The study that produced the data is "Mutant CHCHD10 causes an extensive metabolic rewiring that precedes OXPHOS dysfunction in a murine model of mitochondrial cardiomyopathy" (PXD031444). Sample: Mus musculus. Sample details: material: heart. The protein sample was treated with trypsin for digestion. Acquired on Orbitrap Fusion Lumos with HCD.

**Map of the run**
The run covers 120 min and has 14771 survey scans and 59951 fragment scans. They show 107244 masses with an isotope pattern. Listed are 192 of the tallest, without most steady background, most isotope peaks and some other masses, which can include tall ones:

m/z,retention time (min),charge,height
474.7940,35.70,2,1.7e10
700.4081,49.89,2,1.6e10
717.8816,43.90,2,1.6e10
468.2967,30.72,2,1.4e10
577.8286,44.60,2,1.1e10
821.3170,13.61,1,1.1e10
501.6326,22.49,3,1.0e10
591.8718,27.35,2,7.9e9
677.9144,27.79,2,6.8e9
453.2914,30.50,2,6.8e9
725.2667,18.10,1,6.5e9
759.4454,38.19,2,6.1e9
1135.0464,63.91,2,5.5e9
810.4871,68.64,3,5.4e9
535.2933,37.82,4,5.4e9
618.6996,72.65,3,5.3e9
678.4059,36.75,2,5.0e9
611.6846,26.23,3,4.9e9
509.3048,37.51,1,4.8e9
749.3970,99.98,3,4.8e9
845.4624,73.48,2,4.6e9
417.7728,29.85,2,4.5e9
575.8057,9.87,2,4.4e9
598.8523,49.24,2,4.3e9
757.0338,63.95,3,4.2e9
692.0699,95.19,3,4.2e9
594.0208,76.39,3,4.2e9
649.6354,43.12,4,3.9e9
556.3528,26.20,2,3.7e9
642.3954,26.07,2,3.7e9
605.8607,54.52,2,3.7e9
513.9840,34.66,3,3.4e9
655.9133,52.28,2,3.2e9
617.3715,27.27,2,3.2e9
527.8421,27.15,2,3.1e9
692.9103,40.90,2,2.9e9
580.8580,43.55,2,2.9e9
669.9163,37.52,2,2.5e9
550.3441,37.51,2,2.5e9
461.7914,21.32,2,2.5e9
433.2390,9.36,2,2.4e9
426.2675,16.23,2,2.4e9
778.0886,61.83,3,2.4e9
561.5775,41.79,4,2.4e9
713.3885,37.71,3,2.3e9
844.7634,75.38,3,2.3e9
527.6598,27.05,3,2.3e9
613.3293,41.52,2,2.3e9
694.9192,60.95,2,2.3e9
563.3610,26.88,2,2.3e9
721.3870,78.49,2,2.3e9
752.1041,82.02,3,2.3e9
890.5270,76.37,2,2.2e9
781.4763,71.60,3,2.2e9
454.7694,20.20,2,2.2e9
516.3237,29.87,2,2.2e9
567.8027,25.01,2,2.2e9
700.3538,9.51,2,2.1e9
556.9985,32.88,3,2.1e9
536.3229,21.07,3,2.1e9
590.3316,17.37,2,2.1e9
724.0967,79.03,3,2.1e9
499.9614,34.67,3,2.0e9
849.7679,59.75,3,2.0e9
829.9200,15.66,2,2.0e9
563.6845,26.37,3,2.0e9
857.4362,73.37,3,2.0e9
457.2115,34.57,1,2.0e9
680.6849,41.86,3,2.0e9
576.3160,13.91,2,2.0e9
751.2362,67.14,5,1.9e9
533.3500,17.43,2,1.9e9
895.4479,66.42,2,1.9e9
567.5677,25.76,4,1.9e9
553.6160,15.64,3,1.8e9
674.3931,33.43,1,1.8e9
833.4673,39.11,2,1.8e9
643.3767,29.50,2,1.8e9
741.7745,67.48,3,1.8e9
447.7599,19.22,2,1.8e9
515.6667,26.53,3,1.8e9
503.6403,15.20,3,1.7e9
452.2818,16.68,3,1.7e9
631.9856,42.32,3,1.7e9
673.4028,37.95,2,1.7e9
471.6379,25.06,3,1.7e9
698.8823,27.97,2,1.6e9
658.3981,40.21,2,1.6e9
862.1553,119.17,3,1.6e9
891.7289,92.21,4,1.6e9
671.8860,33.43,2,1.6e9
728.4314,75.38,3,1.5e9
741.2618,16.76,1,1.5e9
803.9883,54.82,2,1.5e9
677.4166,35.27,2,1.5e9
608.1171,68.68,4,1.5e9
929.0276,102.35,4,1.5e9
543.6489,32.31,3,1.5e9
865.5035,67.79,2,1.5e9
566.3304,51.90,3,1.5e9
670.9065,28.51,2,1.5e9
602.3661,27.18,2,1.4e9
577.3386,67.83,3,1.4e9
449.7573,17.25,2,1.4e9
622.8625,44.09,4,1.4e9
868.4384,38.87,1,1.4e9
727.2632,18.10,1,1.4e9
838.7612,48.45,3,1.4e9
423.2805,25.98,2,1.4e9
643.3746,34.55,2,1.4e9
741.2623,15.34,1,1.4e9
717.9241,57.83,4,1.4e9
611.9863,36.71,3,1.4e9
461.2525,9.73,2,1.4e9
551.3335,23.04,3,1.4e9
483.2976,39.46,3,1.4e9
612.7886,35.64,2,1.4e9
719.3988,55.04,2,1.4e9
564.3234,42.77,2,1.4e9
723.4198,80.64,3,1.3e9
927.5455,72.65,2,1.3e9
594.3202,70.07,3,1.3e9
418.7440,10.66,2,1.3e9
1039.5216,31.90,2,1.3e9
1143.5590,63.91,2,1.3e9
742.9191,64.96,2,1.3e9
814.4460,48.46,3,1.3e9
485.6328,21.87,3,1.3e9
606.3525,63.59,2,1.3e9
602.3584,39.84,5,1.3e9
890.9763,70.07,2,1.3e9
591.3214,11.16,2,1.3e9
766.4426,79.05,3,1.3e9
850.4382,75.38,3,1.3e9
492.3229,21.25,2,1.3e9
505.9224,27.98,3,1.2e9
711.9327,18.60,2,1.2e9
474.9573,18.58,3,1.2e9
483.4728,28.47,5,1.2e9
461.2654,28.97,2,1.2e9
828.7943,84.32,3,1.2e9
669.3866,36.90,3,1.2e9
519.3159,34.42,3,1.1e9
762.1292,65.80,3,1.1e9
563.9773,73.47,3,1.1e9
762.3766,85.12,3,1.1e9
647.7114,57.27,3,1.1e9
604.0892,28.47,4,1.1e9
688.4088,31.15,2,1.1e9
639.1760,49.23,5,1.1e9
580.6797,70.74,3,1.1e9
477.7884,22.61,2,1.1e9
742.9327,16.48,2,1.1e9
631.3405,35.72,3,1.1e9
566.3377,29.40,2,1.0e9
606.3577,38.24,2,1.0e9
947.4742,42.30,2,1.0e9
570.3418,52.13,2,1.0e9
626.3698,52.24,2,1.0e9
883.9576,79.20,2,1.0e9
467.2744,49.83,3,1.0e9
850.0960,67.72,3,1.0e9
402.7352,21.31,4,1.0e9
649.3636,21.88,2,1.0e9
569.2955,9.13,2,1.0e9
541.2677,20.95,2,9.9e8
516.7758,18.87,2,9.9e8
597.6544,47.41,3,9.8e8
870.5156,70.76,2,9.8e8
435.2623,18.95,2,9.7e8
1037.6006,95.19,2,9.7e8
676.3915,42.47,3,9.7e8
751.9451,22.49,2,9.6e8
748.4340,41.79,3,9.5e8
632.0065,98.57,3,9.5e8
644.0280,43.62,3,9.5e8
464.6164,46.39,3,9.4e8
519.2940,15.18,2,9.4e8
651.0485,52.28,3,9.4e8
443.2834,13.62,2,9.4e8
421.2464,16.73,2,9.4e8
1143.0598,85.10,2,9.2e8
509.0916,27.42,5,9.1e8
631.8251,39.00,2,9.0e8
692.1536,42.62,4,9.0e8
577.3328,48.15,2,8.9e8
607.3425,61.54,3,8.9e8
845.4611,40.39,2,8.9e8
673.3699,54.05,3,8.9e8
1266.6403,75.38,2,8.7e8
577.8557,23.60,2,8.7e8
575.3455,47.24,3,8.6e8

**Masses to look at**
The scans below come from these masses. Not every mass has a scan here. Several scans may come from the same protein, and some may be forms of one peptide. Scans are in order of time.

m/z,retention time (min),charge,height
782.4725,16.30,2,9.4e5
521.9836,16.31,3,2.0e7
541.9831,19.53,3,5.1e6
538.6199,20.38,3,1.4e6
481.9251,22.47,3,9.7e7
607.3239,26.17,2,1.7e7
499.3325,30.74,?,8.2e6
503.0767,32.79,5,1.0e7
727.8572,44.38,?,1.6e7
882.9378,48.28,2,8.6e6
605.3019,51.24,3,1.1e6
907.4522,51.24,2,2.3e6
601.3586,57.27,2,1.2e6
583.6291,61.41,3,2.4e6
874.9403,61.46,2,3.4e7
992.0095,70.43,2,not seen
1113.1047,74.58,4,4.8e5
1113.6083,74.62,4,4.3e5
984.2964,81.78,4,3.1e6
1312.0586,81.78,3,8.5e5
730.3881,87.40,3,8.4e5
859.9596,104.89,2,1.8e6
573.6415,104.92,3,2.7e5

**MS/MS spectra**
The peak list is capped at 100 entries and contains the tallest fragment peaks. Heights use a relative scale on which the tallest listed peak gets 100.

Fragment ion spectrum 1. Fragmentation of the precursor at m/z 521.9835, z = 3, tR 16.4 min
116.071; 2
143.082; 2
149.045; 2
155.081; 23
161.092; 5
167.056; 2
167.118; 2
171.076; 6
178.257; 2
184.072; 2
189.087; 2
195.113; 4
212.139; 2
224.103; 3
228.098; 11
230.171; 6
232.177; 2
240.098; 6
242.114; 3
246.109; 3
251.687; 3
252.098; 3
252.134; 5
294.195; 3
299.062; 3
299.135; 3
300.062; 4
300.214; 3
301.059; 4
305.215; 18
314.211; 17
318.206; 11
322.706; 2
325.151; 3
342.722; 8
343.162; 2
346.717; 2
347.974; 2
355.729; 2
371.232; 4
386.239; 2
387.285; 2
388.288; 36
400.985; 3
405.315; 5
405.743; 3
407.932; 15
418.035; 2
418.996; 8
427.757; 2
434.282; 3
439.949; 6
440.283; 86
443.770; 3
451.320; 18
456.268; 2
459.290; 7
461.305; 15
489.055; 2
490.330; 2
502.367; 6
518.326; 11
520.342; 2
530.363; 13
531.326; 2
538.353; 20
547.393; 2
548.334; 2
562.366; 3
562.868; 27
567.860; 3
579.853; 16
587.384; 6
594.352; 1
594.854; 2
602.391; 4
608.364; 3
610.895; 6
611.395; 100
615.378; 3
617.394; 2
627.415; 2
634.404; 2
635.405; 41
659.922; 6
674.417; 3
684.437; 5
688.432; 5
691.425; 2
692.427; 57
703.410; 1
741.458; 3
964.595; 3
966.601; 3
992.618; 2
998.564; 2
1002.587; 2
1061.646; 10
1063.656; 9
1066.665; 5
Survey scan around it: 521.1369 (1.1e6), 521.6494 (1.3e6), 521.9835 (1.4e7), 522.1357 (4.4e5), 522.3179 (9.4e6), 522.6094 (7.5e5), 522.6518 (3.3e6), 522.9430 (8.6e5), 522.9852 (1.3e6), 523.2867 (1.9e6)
Putative IDs:
  TSGPPK(+304.21)GPSK(+304.21), probability 0.99
From: Cysteine-rich protein 2 (Crip2, Q9DCT8)
Fragment annotation: y1 = 451.32, y2 = 538.35, y3 = 635.41, y3++ = 318.21, y4 = 692.43, y4++ = 346.72, y5++ = 562.87, y6++ = 611.40, y7++ = 659.92, y7+++ = 440.28, y8++ = 688.43, y8+++ = 459.29, b2 = 189.09, b3 = 246.11, b4 = 343.16, y2-H2O = 520.34, y3-H2O = 617.39, y4-H2O = 674.42, y6-H2O++ = 602.39, b2-H2O = 171.08, b3-H2O = 228.10, b4-H2O = 325.15, b6-H2O++ = 427.76, b7-H2O++ = 456.27, a2 = 161.09, int(GP) = 155.08, int(PP-CO) = 167.12, int(PP) = 195.11, int(SGP-H2O) = 224.10, int(SGP) = 242.11, int(GPP) = 252.13, int(K(+304.21)G) = 490.33, int(PK(+304.21)-CO) = 502.37, int(PK(+304.21)) = 530.36, int(PK(+304.21)G) = 587.38, int(PPK(+304.21)) = 627.42, int(GPPK(+304.21)) = 684.44, whole tag = 305.22

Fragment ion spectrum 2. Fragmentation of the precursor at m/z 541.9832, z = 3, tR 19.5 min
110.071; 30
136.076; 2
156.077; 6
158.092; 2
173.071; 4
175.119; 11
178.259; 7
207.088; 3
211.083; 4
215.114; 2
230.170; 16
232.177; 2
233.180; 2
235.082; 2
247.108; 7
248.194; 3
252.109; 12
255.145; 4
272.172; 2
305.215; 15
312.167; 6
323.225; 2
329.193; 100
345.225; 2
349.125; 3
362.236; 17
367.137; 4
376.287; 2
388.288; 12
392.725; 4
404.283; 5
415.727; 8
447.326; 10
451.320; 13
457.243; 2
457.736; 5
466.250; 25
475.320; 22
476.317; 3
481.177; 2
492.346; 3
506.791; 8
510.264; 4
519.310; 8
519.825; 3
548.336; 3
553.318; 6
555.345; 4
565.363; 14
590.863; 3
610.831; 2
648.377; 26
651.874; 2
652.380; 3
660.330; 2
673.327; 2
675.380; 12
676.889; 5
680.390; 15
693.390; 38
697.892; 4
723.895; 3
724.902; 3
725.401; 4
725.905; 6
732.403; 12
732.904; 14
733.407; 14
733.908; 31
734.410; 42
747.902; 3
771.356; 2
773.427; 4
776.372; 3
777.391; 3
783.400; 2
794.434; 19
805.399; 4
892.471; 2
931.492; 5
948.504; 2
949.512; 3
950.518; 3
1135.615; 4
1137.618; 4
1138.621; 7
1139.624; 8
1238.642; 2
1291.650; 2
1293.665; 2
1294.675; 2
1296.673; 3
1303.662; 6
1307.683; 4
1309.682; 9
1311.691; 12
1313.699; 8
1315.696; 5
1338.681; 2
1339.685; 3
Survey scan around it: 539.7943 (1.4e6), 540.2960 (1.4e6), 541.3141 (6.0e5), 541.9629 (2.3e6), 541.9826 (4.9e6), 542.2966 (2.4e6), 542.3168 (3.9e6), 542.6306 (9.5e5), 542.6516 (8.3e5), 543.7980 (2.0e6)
Putative IDs:
  (+304.21)-VDK(+304.21)SAADGPR, probability 0.99
From: Phenylalanine--tRNA ligase alpha subunit (Farsa, Q8C0C7)
Fragment annotation: y1 = 175.12, y2 = 272.17, y3 = 329.19, y7 = 673.33, y8++ = 553.32, y9++ = 610.83, b1 = 404.28, b2 = 519.31, b4++ = 519.83, b5++ = 555.35, b6++ = 590.86, b7++ = 648.38, b8++ = 676.89, y1-NH3 = 158.09, y2-NH3 = 255.15, y3-NH3 = 312.17, a1 = 376.29, whole tag = 305.22

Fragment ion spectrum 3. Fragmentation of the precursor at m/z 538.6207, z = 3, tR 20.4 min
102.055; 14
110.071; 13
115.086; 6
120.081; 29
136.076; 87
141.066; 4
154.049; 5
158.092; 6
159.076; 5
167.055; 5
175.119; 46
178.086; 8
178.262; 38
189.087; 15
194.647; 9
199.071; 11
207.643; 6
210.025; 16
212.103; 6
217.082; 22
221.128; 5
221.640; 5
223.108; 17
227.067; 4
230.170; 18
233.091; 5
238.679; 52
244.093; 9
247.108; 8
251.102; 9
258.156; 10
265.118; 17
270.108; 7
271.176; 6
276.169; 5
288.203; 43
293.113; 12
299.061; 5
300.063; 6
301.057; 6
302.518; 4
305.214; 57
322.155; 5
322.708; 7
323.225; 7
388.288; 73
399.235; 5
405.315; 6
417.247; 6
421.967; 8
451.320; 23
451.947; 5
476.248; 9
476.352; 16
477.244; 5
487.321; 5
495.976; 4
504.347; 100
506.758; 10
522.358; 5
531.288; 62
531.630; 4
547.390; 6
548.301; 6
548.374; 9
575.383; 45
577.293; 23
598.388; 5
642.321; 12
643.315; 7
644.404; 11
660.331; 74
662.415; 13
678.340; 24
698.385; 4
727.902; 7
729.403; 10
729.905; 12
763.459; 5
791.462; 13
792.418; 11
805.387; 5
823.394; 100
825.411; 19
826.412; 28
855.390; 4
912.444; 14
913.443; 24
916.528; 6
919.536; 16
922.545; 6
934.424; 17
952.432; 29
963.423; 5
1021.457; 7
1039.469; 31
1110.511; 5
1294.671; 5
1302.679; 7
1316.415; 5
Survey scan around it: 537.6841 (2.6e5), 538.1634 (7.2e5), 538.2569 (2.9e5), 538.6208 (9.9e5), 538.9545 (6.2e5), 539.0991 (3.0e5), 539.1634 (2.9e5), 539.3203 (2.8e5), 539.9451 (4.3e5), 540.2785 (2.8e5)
Putative IDs:
  K(+304.21)AASEYENEIR, probability 0.98
From: Sarcolemmal membrane-associated protein (Slmap, Q3URD3)
Fragment annotation: y1 = 175.12, y2 = 288.20, y3 = 417.25, y4 = 531.29, y5 = 660.33, y6 = 823.39, y7 = 952.43, y8 = 1039.47, y9 = 1110.51, b2 = 504.35, b3 = 575.38, b4 = 662.42, b5 = 791.46, y1-NH3 = 158.09, y2-NH3 = 271.18, y3-H2O = 399.24, y5-H2O = 642.32, y5-NH3++ = 322.16, y6-H2O = 805.39, y7-H2O = 934.42, y8-H2O = 1021.46, b2-NH3 = 487.32, b4-H2O = 644.40, b4-H2O++ = 322.71, a1 = 405.32, a2 = 476.35, a3 = 547.39, a5 = 763.46, int(AS-H2O) = 141.07, int(AS) = 159.08, int(SE-CO) = 189.09, int(SE-H2O) = 199.07, int(SE) = 217.08, int(EN) = 244.09, int(EY-CO) = 265.12, int(EY) = 293.11, E immonium = 102.06, Y immonium = 136.08, whole tag = 305.21

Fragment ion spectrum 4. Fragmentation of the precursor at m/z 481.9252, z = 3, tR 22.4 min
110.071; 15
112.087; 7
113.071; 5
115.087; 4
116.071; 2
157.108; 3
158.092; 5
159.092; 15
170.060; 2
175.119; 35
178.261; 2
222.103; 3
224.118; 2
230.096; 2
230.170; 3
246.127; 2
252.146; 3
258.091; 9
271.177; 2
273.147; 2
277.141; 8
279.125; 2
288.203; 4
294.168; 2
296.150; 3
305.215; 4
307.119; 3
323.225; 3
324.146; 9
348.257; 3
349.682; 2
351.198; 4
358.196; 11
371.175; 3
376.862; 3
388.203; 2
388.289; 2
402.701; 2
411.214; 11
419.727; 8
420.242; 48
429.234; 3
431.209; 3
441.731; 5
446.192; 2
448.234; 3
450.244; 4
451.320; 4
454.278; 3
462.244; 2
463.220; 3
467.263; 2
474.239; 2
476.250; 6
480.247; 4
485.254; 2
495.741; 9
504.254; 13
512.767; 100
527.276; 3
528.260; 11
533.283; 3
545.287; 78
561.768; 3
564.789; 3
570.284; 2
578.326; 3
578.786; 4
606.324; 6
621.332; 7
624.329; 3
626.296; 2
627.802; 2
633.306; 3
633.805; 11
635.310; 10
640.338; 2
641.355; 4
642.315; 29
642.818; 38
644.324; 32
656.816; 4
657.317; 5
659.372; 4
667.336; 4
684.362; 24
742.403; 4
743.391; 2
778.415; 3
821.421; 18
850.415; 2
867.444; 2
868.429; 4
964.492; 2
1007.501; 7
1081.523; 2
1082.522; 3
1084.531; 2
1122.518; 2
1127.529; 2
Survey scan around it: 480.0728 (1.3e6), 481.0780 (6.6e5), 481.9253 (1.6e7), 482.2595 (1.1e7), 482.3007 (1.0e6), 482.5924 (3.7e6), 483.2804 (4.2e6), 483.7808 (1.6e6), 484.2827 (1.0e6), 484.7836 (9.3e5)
Putative IDs:
  (+304.21)-DWHRPC(+57.02)LR, probability 0.99
From: Cysteine-rich protein 2 (Crip2, Q9DCT8)
Fragment annotation: y1 = 175.12, y2 = 288.20, y3 = 448.23, y4 = 545.29, y4++ = 273.15, y5++ = 351.20, y6++ = 419.73, y7++ = 512.77, b1 = 420.24, b2 = 606.32, b4++ = 450.24, b6++ = 578.79, y1-H2O = 157.11, y1-NH3 = 158.09, y2-NH3 = 271.18, y3-NH3 = 431.21, y4-H2O = 527.28, y4-NH3 = 528.26, y5-NH3 = 684.36, y6-NH3 = 821.42, y6-NH3++ = 411.21, y7-NH3 = 1007.50, y7-NH3++ = 504.25, b4-NH3++ = 441.73, a2 = 578.33, parent-NH3+++ = 476.25, int(PC(+57.02)-CO) = 230.10, int(PC(+57.02)) = 258.09, int(HR) = 294.17, int(WH-CO) = 296.15, int(WH) = 324.15, int(PC(+57.02)L) = 371.18, int(WHR) = 480.25, H immonium = 110.07, R-NH3 immonium = 112.09, W immonium = 159.09, whole tag = 305.22

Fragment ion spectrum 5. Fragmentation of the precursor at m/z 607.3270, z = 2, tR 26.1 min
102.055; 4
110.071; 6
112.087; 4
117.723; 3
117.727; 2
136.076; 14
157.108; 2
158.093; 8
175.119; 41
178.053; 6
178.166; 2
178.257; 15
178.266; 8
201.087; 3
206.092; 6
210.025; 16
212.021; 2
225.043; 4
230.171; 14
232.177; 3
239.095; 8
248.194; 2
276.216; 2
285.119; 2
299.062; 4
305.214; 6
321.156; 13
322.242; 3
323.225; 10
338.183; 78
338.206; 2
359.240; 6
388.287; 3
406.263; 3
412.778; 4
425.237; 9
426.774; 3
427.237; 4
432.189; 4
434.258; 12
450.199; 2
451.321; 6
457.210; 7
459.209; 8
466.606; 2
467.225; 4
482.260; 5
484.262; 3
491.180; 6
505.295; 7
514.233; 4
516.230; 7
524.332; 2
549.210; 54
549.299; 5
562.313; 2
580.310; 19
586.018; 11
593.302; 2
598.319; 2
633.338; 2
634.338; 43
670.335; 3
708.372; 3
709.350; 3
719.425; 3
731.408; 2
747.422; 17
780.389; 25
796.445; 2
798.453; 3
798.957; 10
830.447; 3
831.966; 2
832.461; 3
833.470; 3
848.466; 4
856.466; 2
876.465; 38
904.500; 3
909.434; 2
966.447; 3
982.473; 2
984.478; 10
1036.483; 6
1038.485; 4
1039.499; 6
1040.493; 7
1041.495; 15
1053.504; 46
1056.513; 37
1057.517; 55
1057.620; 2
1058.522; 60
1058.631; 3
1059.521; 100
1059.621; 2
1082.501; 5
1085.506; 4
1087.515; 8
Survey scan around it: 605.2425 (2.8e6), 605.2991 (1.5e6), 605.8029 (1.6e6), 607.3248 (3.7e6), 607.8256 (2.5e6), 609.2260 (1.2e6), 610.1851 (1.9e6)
Putative IDs:
  (+304.21)-EAEIEYR, probability 0.90
From: Proton-coupled zinc antiporter SLC30A9, mitochondrial (Slc30a9, Q5IRJ6)
Fragment annotation: y1 = 175.12, y2 = 338.18, y3 = 467.23, y4 = 580.31, y5 = 709.35, y6 = 780.39, b1 = 434.26, b2 = 505.30, b3 = 634.34, b4 = 747.42, b5 = 876.47, y1-H2O = 157.11, y1-NH3 = 158.09, y2-NH3 = 321.16, y3-NH3 = 450.20, a1 = 406.26, a4 = 719.43, a5 = 848.47, parent-H2O++ = 598.32, E immonium = 102.06, R-NH3 immonium = 112.09, Y immonium = 136.08, whole tag = 305.21

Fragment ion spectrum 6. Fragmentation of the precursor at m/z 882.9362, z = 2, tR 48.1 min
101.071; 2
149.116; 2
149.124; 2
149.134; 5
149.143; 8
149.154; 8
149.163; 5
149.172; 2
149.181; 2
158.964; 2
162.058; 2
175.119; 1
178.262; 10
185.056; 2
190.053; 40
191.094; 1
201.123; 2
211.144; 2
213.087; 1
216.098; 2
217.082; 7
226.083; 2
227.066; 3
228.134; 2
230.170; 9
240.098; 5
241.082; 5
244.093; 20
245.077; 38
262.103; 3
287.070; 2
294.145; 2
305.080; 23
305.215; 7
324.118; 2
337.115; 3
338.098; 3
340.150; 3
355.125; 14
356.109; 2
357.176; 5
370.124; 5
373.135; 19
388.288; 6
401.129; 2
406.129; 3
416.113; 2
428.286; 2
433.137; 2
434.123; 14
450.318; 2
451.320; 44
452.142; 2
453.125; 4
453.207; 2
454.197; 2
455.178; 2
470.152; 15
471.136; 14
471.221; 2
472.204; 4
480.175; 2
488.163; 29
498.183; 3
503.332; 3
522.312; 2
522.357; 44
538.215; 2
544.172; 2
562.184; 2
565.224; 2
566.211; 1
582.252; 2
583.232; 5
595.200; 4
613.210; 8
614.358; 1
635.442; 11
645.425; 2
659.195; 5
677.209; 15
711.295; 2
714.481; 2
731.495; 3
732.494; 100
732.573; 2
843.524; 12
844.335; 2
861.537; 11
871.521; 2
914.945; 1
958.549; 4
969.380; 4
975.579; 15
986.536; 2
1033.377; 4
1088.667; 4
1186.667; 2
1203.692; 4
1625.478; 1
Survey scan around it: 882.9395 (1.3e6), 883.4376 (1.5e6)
Putative IDs:
  (+42.01)-M(+15.99)DEQDLNEPLAK(+304.21), probability 0.99
From: Sarcolemmal membrane-associated protein (Slmap, Q3URD3)
Fragment annotation: y1 = 451.32, y2 = 522.36, y3 = 635.44, y4 = 732.49, y5 = 861.54, y6 = 975.58, y7 = 1088.67, y8 = 1203.69, b1 = 190.05, b2 = 305.08, b3 = 434.12, b4 = 562.18, b5 = 677.21, b8 = 1033.38, y4-H2O = 714.48, y5-H2O = 843.52, y6-NH3 = 958.55, y8-NH3 = 1186.67, b2-CH4SO = 241.08, b2-H2O = 287.07, b3-CH4SO = 370.12, b3-H2O = 416.11, b4-CH4SO = 498.18, b4-H2O = 544.17, b5-CH4SO = 613.21, b5-H2O = 659.20, b8-CH4SO = 969.38, a1 = 162.06, a3 = 406.13, int(PL) = 211.14, int(QD-CO) = 216.10, int(DE-CO) = 217.08, int(DE-H2O) = 227.07, int(LN) = 228.13, int(QD) = 244.09, int(DE) = 245.08, int(DEQ-H2O) = 355.13, int(QDL) = 357.18, int(DEQ) = 373.14, int(QDLN) = 471.22, int(DLNE) = 472.20, int(DEQD) = 488.16, Q immonium = 101.07, whole tag = 305.22

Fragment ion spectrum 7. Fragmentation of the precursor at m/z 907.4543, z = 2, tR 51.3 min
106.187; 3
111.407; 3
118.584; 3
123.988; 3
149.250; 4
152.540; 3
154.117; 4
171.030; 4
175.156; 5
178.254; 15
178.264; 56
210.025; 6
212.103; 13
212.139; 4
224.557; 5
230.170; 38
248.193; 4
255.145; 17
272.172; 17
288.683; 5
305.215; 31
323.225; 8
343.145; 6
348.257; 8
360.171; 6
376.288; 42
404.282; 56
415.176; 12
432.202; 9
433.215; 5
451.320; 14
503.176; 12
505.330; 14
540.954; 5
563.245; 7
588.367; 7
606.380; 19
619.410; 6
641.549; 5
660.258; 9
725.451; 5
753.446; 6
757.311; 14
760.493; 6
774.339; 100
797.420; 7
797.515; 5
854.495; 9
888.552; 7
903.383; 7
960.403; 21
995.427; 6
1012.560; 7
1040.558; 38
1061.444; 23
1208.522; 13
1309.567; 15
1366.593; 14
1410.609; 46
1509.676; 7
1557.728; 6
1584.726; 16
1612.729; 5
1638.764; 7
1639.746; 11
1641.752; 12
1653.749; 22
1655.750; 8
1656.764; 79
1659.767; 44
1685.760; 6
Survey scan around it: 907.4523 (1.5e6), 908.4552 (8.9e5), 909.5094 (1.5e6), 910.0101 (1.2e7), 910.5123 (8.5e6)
Putative IDs:
  (+304.21)-VTTFTGEPNMC(+57.02)PR, probability 0.99
From: Cysteine-rich protein 2 (Crip2, Q9DCT8)
Fragment annotation: y2 = 272.17, y3 = 432.20, y4 = 563.25, y6 = 774.34, y7 = 903.38, y8 = 960.40, y9 = 1061.44, y10 = 1208.52, y11 = 1309.57, y12 = 1410.61, b1 = 404.28, b2 = 505.33, b3 = 606.38, b4 = 753.45, b5 = 854.50, b7 = 1040.56, y2-NH3 = 255.15, y3-NH3 = 415.18, y5-NH3 = 660.26, y6-NH3 = 757.31, b3-H2O = 588.37, a1 = 376.29, a4 = 725.45, a7 = 1012.56, int(PN) = 212.10, int(PNM) = 343.15, int(PNMC(+57.02)) = 503.18, whole tag = 305.22

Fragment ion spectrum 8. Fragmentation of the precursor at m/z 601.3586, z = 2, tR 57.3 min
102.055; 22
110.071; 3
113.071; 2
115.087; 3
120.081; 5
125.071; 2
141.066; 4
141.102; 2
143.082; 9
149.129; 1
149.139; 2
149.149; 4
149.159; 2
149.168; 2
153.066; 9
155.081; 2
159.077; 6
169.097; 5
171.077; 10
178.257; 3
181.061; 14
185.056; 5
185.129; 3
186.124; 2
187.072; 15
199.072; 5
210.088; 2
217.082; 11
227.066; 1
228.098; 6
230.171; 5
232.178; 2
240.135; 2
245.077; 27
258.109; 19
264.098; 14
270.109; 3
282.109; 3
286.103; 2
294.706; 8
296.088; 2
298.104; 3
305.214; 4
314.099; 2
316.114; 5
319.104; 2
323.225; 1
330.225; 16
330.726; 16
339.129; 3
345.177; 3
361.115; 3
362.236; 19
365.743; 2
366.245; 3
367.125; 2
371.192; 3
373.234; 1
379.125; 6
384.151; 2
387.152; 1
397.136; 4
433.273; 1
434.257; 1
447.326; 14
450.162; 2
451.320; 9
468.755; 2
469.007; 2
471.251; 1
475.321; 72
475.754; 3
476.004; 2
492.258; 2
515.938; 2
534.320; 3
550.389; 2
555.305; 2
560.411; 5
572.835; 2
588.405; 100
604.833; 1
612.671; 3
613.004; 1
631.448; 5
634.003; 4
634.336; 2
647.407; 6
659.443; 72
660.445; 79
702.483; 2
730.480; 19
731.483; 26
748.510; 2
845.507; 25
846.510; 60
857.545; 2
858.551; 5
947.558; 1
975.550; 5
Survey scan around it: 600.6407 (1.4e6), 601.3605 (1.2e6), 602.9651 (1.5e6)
Putative IDs:
  (+304.21)-QTLPLPAAS, probability 0.85
From: Atypical kinase COQ8B, mitochondrial (Coq8b, Q566J8)
Fragment annotation: y4 = 345.18, b1 = 433.27, b2 = 534.32, b3 = 647.41, b5 = 857.55, y2-H2O = 159.08, whole tag = 305.21

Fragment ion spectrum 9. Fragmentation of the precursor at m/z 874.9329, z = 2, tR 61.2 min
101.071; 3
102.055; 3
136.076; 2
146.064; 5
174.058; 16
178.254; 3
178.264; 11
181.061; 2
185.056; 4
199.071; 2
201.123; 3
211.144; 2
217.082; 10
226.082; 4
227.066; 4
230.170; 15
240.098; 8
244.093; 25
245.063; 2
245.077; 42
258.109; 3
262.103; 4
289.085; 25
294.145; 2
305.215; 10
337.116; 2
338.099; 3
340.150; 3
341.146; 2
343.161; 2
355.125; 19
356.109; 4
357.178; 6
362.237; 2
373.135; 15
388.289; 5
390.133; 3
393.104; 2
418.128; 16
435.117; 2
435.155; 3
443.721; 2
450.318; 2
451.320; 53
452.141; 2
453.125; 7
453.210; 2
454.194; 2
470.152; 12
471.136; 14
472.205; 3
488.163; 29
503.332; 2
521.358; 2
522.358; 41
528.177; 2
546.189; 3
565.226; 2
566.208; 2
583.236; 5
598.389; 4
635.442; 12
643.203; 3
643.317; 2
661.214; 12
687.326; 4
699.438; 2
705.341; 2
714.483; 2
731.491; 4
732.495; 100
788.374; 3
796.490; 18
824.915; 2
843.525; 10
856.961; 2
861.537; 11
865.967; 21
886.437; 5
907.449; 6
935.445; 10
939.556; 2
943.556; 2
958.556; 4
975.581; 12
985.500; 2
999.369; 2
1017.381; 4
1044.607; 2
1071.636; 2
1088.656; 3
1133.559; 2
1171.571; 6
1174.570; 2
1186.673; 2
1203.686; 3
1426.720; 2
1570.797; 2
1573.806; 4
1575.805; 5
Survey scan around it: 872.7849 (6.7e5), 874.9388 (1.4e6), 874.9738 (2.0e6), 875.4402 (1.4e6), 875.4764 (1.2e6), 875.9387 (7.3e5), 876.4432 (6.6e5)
Relative to scan 6, the neutral mass is about 16.01 Da lighter. The peaks in common include that scan's y1, y2, y3, y4, y5, y6, y7 and y8. Moved by the same mass: scan 6's b4 to 546.19, b5 to 661.21, b8 to 1017.38.
Putative IDs:
  (+42.01)-MDEQDLNEPLAK(+304.21), probability 0.90
From: Sarcolemmal membrane-associated protein (Slmap, Q3URD3)
Fragment annotation: y1 = 451.32, y2 = 522.36, y3 = 635.44, y4 = 732.50, y5 = 861.54, y6 = 975.58, y7 = 1088.66, y8 = 1203.69, b1 = 174.06, b2 = 289.09, b3 = 418.13, b4 = 546.19, b5 = 661.21, b8 = 1017.38, y4-H2O = 714.48, y5-H2O = 843.53, y6-NH3 = 958.56, y7-NH3 = 1071.64, y8-NH3 = 1186.67, b4-H2O = 528.18, b5-H2O = 643.20, b8-H2O = 999.37, a1 = 146.06, a3 = 390.13, int(PL) = 211.14, int(DE-CO) = 217.08, int(DE-H2O) = 227.07, int(EQ-H2O) = 240.10, int(QD) = 244.09, int(DE) = 245.08, int(EQ) = 258.11, int(NEP) = 341.15, int(DLN) = 343.16, int(DEQ-H2O) = 355.13, int(QDL) = 357.18, int(DEQ) = 373.14, int(DLNE) = 472.21, int(DEQD) = 488.16, Q immonium = 101.07, E immonium = 102.06, whole tag = 305.22

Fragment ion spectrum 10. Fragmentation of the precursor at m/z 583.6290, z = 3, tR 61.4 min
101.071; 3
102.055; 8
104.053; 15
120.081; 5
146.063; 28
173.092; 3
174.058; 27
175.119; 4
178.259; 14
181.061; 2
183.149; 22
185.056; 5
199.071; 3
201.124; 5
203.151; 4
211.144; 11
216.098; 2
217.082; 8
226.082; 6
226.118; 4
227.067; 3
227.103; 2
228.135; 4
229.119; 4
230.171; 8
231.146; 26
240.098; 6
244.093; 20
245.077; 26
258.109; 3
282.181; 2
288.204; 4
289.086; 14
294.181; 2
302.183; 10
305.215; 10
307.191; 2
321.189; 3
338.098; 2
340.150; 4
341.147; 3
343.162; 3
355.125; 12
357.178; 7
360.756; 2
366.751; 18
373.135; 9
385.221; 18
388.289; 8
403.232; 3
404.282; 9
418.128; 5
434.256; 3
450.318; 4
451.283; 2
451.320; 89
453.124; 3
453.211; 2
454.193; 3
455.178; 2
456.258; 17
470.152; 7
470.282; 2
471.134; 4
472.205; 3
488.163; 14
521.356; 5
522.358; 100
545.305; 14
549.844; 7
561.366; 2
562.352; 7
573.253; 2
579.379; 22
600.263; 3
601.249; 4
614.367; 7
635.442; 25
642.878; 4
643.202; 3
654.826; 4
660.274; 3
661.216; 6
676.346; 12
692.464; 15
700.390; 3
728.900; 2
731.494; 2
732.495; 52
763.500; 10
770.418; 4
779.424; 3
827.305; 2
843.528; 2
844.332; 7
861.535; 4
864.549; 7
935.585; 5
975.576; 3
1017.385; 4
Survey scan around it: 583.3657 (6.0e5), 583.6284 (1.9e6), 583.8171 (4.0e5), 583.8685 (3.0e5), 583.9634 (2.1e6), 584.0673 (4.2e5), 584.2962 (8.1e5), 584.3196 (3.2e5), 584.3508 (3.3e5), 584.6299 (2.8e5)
The same neutral mass as scan 9, at another charge and at about the same time. The peaks in common include scan 9's b5, b8, y1, y2, y3, y4, y5 and y6.
Putative IDs:
  (+42.01)-MDEQDLNEPLAK(+304.21), probability 0.99
From: Sarcolemmal membrane-associated protein (Slmap, Q3URD3)
Fragment annotation: y1 = 451.32, y2 = 522.36, y3 = 635.44, y4 = 732.50, y4++ = 366.75, y5 = 861.54, y6 = 975.58, b1 = 174.06, b2 = 289.09, b3 = 418.13, b5 = 661.22, b8 = 1017.39, y5-H2O = 843.53, b5-H2O = 643.20, a1 = 146.06, int(PL-CO) = 183.15, int(DL-CO) = 201.12, int(PL) = 211.14, int(QD-CO) = 216.10, int(DE-CO) = 217.08, int(DE-H2O) = 227.07, int(EP) = 227.10, int(LN) = 228.14, int(DL) = 229.12, int(EQ-H2O) = 240.10, int(QD) = 244.09, int(DE) = 245.08, int(EQ) = 258.11, int(PLA) = 282.18, int(NEP) = 341.15, int(DLN) = 343.16, int(DEQ-H2O) = 355.13, int(QDL) = 357.18, int(DEQ) = 373.14, int(DLNE) = 472.21, int(DEQD) = 488.16, Q immonium = 101.07, E immonium = 102.06, M immonium = 104.05, whole tag = 305.22

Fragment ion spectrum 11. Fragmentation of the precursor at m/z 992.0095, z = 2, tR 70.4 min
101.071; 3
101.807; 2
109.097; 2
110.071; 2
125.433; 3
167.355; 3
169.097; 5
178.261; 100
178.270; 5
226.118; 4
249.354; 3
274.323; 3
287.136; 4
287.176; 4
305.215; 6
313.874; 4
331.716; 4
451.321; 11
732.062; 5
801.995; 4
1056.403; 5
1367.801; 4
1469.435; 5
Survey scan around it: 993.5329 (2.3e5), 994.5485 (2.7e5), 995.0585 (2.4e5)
Putative IDs: no confident match

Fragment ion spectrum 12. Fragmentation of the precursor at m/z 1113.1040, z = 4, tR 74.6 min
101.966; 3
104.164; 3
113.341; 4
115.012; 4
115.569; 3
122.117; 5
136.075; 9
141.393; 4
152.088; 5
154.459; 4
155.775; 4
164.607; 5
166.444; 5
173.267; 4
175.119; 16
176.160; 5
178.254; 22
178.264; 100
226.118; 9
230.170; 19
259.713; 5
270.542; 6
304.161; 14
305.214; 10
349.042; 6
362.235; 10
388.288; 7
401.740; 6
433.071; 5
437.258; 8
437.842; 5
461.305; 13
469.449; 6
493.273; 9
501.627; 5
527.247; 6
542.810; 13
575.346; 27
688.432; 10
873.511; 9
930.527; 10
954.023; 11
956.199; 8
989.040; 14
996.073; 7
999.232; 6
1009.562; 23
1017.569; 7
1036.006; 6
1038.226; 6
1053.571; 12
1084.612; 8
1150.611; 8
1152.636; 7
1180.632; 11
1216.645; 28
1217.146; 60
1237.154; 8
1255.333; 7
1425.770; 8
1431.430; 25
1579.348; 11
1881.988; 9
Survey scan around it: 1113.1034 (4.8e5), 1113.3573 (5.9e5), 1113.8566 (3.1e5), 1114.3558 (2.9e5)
Putative IDs:
  (+304.21)-GVNIGGAGSYIYEK(+304.21)PQTEAPQVTGPIEVPVVRTEER, probability 0.90
From: Cysteine-rich protein 2 (Crip2, Q9DCT8)
Fragment annotation: y1 = 175.12, y2 = 304.16, y8++ = 493.27, y9 = 1084.61, y9++ = 542.81, y18++ = 989.04, y19++ = 1053.57, y22++ = 1216.65, b1 = 362.24, b2 = 461.31, b3 = 575.35, b4 = 688.43, b7 = 873.51, b8 = 930.53, b9 = 1017.57, b10 = 1180.63, b14++ = 1009.56, b18++ = 1237.15, b35+++ = 1425.77, a10 = 1152.64, int(SYIY) = 527.25, Y immonium = 136.08, whole tag = 305.21, y22++ isotope = 1217.15

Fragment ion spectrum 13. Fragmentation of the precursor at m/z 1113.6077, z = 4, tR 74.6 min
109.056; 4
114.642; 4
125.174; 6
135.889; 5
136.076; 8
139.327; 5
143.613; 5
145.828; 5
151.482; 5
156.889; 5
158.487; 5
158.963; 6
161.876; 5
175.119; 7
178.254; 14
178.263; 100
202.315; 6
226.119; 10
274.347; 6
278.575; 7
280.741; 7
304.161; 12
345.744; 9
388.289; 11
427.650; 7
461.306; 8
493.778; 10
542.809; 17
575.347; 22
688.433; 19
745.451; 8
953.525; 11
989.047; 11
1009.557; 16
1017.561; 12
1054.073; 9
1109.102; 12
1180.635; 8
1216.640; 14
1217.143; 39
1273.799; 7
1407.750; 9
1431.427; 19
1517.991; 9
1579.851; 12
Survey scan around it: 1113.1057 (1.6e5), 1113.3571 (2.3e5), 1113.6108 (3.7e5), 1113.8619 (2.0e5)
Putative IDs:
  (+304.21)-GVNIGGAGSYIYEK(+304.21)PQTEAPQVTGPIEVPVVRTEER isolated at M+2, probability 0.90
From: Cysteine-rich protein 2 (Crip2, Q9DCT8)
Fragment annotation: y1 = 175.12, y2 = 304.16, y9++ = 542.81, y17++ = 953.53, y18++ = 989.05, y22++ = 1216.64, b2 = 461.31, b3 = 575.35, b4 = 688.43, b5 = 745.45, b9 = 1017.56, b10 = 1180.64, b14++ = 1009.56, Y immonium = 136.08, y22++ isotope = 1217.14

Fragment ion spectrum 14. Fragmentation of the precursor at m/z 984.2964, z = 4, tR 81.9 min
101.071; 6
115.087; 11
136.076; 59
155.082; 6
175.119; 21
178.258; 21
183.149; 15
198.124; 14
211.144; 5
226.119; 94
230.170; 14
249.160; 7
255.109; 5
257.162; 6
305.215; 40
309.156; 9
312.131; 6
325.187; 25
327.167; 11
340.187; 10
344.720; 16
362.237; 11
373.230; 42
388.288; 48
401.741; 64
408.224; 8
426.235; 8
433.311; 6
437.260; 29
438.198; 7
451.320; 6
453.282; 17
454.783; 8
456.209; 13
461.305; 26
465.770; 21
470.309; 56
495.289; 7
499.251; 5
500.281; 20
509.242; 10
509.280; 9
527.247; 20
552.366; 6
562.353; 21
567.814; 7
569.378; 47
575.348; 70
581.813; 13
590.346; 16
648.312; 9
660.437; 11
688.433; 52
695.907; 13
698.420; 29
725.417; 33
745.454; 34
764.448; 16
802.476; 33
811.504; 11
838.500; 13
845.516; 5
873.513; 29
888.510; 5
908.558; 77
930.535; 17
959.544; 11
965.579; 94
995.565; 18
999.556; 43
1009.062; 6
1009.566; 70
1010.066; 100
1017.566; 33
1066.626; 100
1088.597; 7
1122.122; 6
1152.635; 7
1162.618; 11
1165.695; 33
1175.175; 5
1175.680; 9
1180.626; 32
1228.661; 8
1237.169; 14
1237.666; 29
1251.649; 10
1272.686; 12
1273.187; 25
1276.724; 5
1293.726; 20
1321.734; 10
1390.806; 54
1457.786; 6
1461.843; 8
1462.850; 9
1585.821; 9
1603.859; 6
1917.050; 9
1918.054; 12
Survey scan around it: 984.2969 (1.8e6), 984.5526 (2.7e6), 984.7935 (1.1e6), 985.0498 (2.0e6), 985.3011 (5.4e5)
Against scan 12, the neutral mass is about 515.23 Da lighter. The peaks in common include that scan's b4, b7, b8, b9, b10, b14++, b18++ and y1. Shifted by that mass: that scan's y9 to 569.38 (y5 here).
Putative IDs:
  (+304.21)-GVNIGGAGSYIYEK(+304.21)PQTEAPQVTGPIEVPVVR, probability 0.99
From: Cysteine-rich protein 2 (Crip2, Q9DCT8)
Fragment annotation: y1 = 175.12, y4 = 470.31, y5 = 569.38, y6 = 698.42, y7 = 811.50, y8 = 908.56, y8++ = 454.78, y9 = 965.58, y10 = 1066.63, y11 = 1165.70, y13 = 1390.81, y13++ = 695.91, y14 = 1461.84, y18 = 1917.05, y19++ = 1175.18, b1 = 362.24, b2 = 461.31, b3 = 575.35, b4 = 688.43, b5 = 745.45, b6 = 802.48, b7 = 873.51, b8 = 930.54, b9 = 1017.57, b10 = 1180.63, b11 = 1293.73, b13 = 1585.82, b14++ = 1009.57, b16++ = 1122.12, b18++ = 1237.17, b19++ = 1272.69, y2-NH3 = 257.16, y4-NH3 = 453.28, y12-NH3 = 1276.72, b9-H2O = 999.56, b10-H2O = 1162.62, b18-NH3++ = 1228.66, a2 = 433.31, a4 = 660.44, a7 = 845.52, a10 = 1152.64, int(GP) = 155.08, int(PI-CO) = 183.15, int(PQ-CO) = 198.12, int(PI) = 211.14, int(PQ) = 226.12, int(PQT-H2O) = 309.16, int(PQV) = 325.19, int(PQT) = 327.17, int(PIE) = 340.19, int(PQVT) = 426.24, int(PQTE) = 456.21, int(SYIY) = 527.25, int(EK(+304.21)) = 562.35, int(YEK(+304.21)) = 725.42, int(IYEK(+304.21)) = 838.50, Q immonium = 101.07, Y immonium = 136.08, whole tag = 305.22, b14++ isotope = 1010.07, y19++ isotope = 1175.68, b18++ isotope = 1237.67, b19++ isotope = 1273.19, y14 isotope = 1462.85, y18 isotope = 1918.05

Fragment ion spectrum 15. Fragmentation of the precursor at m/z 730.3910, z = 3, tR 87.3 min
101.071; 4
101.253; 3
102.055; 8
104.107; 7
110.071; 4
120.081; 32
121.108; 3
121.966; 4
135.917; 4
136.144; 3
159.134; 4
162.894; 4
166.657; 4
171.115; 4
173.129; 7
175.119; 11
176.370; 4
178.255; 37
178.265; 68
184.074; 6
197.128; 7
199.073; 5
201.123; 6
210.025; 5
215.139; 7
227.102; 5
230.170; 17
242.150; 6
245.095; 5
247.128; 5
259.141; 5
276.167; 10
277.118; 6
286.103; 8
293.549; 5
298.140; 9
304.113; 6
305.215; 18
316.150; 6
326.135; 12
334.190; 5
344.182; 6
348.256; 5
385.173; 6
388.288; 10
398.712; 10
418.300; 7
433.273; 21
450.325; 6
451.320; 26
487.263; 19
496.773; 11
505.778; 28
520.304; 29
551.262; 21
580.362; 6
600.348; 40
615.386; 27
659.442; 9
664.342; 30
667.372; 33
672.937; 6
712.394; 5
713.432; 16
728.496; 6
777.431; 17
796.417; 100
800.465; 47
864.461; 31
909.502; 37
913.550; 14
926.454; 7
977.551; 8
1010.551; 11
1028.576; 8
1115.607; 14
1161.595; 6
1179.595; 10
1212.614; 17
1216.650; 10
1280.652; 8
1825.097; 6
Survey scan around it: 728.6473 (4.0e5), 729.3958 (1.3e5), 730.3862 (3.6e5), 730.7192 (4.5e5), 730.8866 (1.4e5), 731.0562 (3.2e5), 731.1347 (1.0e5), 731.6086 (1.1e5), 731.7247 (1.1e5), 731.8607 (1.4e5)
Putative IDs:
  (+304.21)-QSFELTSDLSILQM(+15.99)TR, probability 0.99
From: Sarcolemmal membrane-associated protein (Slmap, Q3URD3)
Fragment annotation: y1 = 175.12, y2 = 276.17, y4 = 551.26, y5 = 664.34, y6 = 777.43, y7 = 864.46, y8 = 977.55, y10 = 1179.60, y11 = 1280.65, b1 = 433.27, b2 = 520.30, b3 = 667.37, b4 = 796.42, b5 = 909.50, b6 = 1010.55, b8 = 1212.61, y2-NH3 = 259.14, y4-CH4SO = 487.26, y5-CH4SO = 600.35, y6-CH4SO = 713.43, y7-CH4SO = 800.47, y8-CH4SO = 913.55, y9-CH4SO = 1028.58, y10-CH4SO = 1115.61, y10-H2O = 1161.60, y11-CH4SO = 1216.65, int(TSD-H2O) = 286.10, int(SDL-H2O) = 298.14, int(TSD) = 304.11, int(SDL) = 316.15, int(ELT) = 344.18, Q immonium = 101.07, E immonium = 102.06, F immonium = 120.08, whole tag = 305.22

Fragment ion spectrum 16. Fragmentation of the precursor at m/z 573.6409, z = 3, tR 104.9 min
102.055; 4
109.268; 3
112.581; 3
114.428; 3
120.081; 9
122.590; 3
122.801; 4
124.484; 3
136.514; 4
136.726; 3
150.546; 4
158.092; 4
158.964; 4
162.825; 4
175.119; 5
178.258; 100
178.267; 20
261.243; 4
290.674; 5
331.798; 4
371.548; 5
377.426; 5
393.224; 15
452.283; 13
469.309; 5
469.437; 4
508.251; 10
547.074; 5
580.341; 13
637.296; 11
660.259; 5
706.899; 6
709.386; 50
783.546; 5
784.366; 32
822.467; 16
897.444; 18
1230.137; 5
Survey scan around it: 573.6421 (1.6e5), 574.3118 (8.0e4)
Putative IDs:
  (+304.21)-FQELIFEDFAR, probability 0.99
From: Protein Niban 2 (Niban2, Q8R1F1)
Fragment annotation: y1 = 175.12, y3 = 393.22, y4 = 508.25, y5 = 637.30, y6 = 784.37, y7 = 897.44, b1 = 452.28, b2 = 580.34, b3 = 709.39, b4 = 822.47, y1-NH3 = 158.09, E immonium = 102.06, F immonium = 120.08

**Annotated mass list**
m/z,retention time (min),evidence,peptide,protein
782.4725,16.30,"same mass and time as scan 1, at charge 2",TSGPPK(+304.21)GPSK(+304.21),Crip2
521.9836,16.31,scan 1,TSGPPK(+304.21)GPSK(+304.21),Crip2
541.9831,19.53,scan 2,(+304.21)-VDK(+304.21)SAADGPR,Farsa
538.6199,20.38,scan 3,K(+304.21)AASEYENEIR,Slmap
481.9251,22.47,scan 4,(+304.21)-DWHRPC(+57.02)LR,Crip2
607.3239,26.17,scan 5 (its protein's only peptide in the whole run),(+304.21)-EAEIEYR,Slc30a9 (rests on one peptide)
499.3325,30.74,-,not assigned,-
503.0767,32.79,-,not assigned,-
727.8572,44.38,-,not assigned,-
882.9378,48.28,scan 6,(+42.01)-M(+15.99)DEQDLNEPLAK(+304.21),Slmap
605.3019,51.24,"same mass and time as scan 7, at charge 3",(+304.21)-VTTFTGEPNMC(+57.02)PR,Crip2
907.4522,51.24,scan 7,(+304.21)-VTTFTGEPNMC(+57.02)PR,Crip2
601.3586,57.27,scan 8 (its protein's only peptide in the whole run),(+304.21)-QTLPLPAAS,Coq8b (rests on one peptide)
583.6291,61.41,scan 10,(+42.01)-MDEQDLNEPLAK(+304.21),Slmap
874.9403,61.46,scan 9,(+42.01)-MDEQDLNEPLAK(+304.21),Slmap
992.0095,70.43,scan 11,not assigned,-
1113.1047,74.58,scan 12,(+304.21)-GVNIGGAGSYIYEK(+304.21)PQTEAPQVTGPIEVPVVRTEER,Crip2
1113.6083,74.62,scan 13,(+304.21)-GVNIGGAGSYIYEK(+304.21)PQTEAPQVTGPIEVPVVRTEER isolated at M+2,Crip2
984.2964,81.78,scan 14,(+304.21)-GVNIGGAGSYIYEK(+304.21)PQTEAPQVTGPIEVPVVR,Crip2
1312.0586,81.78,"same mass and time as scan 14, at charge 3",(+304.21)-GVNIGGAGSYIYEK(+304.21)PQTEAPQVTGPIEVPVVR,Crip2
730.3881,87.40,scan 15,(+304.21)-QSFELTSDLSILQM(+15.99)TR,Slmap
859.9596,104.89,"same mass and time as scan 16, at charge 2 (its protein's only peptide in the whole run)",(+304.21)-FQELIFEDFAR,Niban2 (rests on one peptide)
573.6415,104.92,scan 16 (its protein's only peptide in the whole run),(+304.21)-FQELIFEDFAR,Niban2 (rests on one peptide)

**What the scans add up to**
- Scans 1, 4, 7, 12, 13 and 14: 5 peptides of Cysteine-rich protein 2 (Crip2, Q9DCT8). These scans cover residues 66-101, 103-112, 116-128 and 145-152 of its 208 residues.
- Scans 3, 6, 9, 10 and 15: 3 peptides of Sarcolemmal membrane-associated protein (Slmap, Q3URD3). These scans cover residues 484-495, 638-648 and 717-732 of its 845 residues.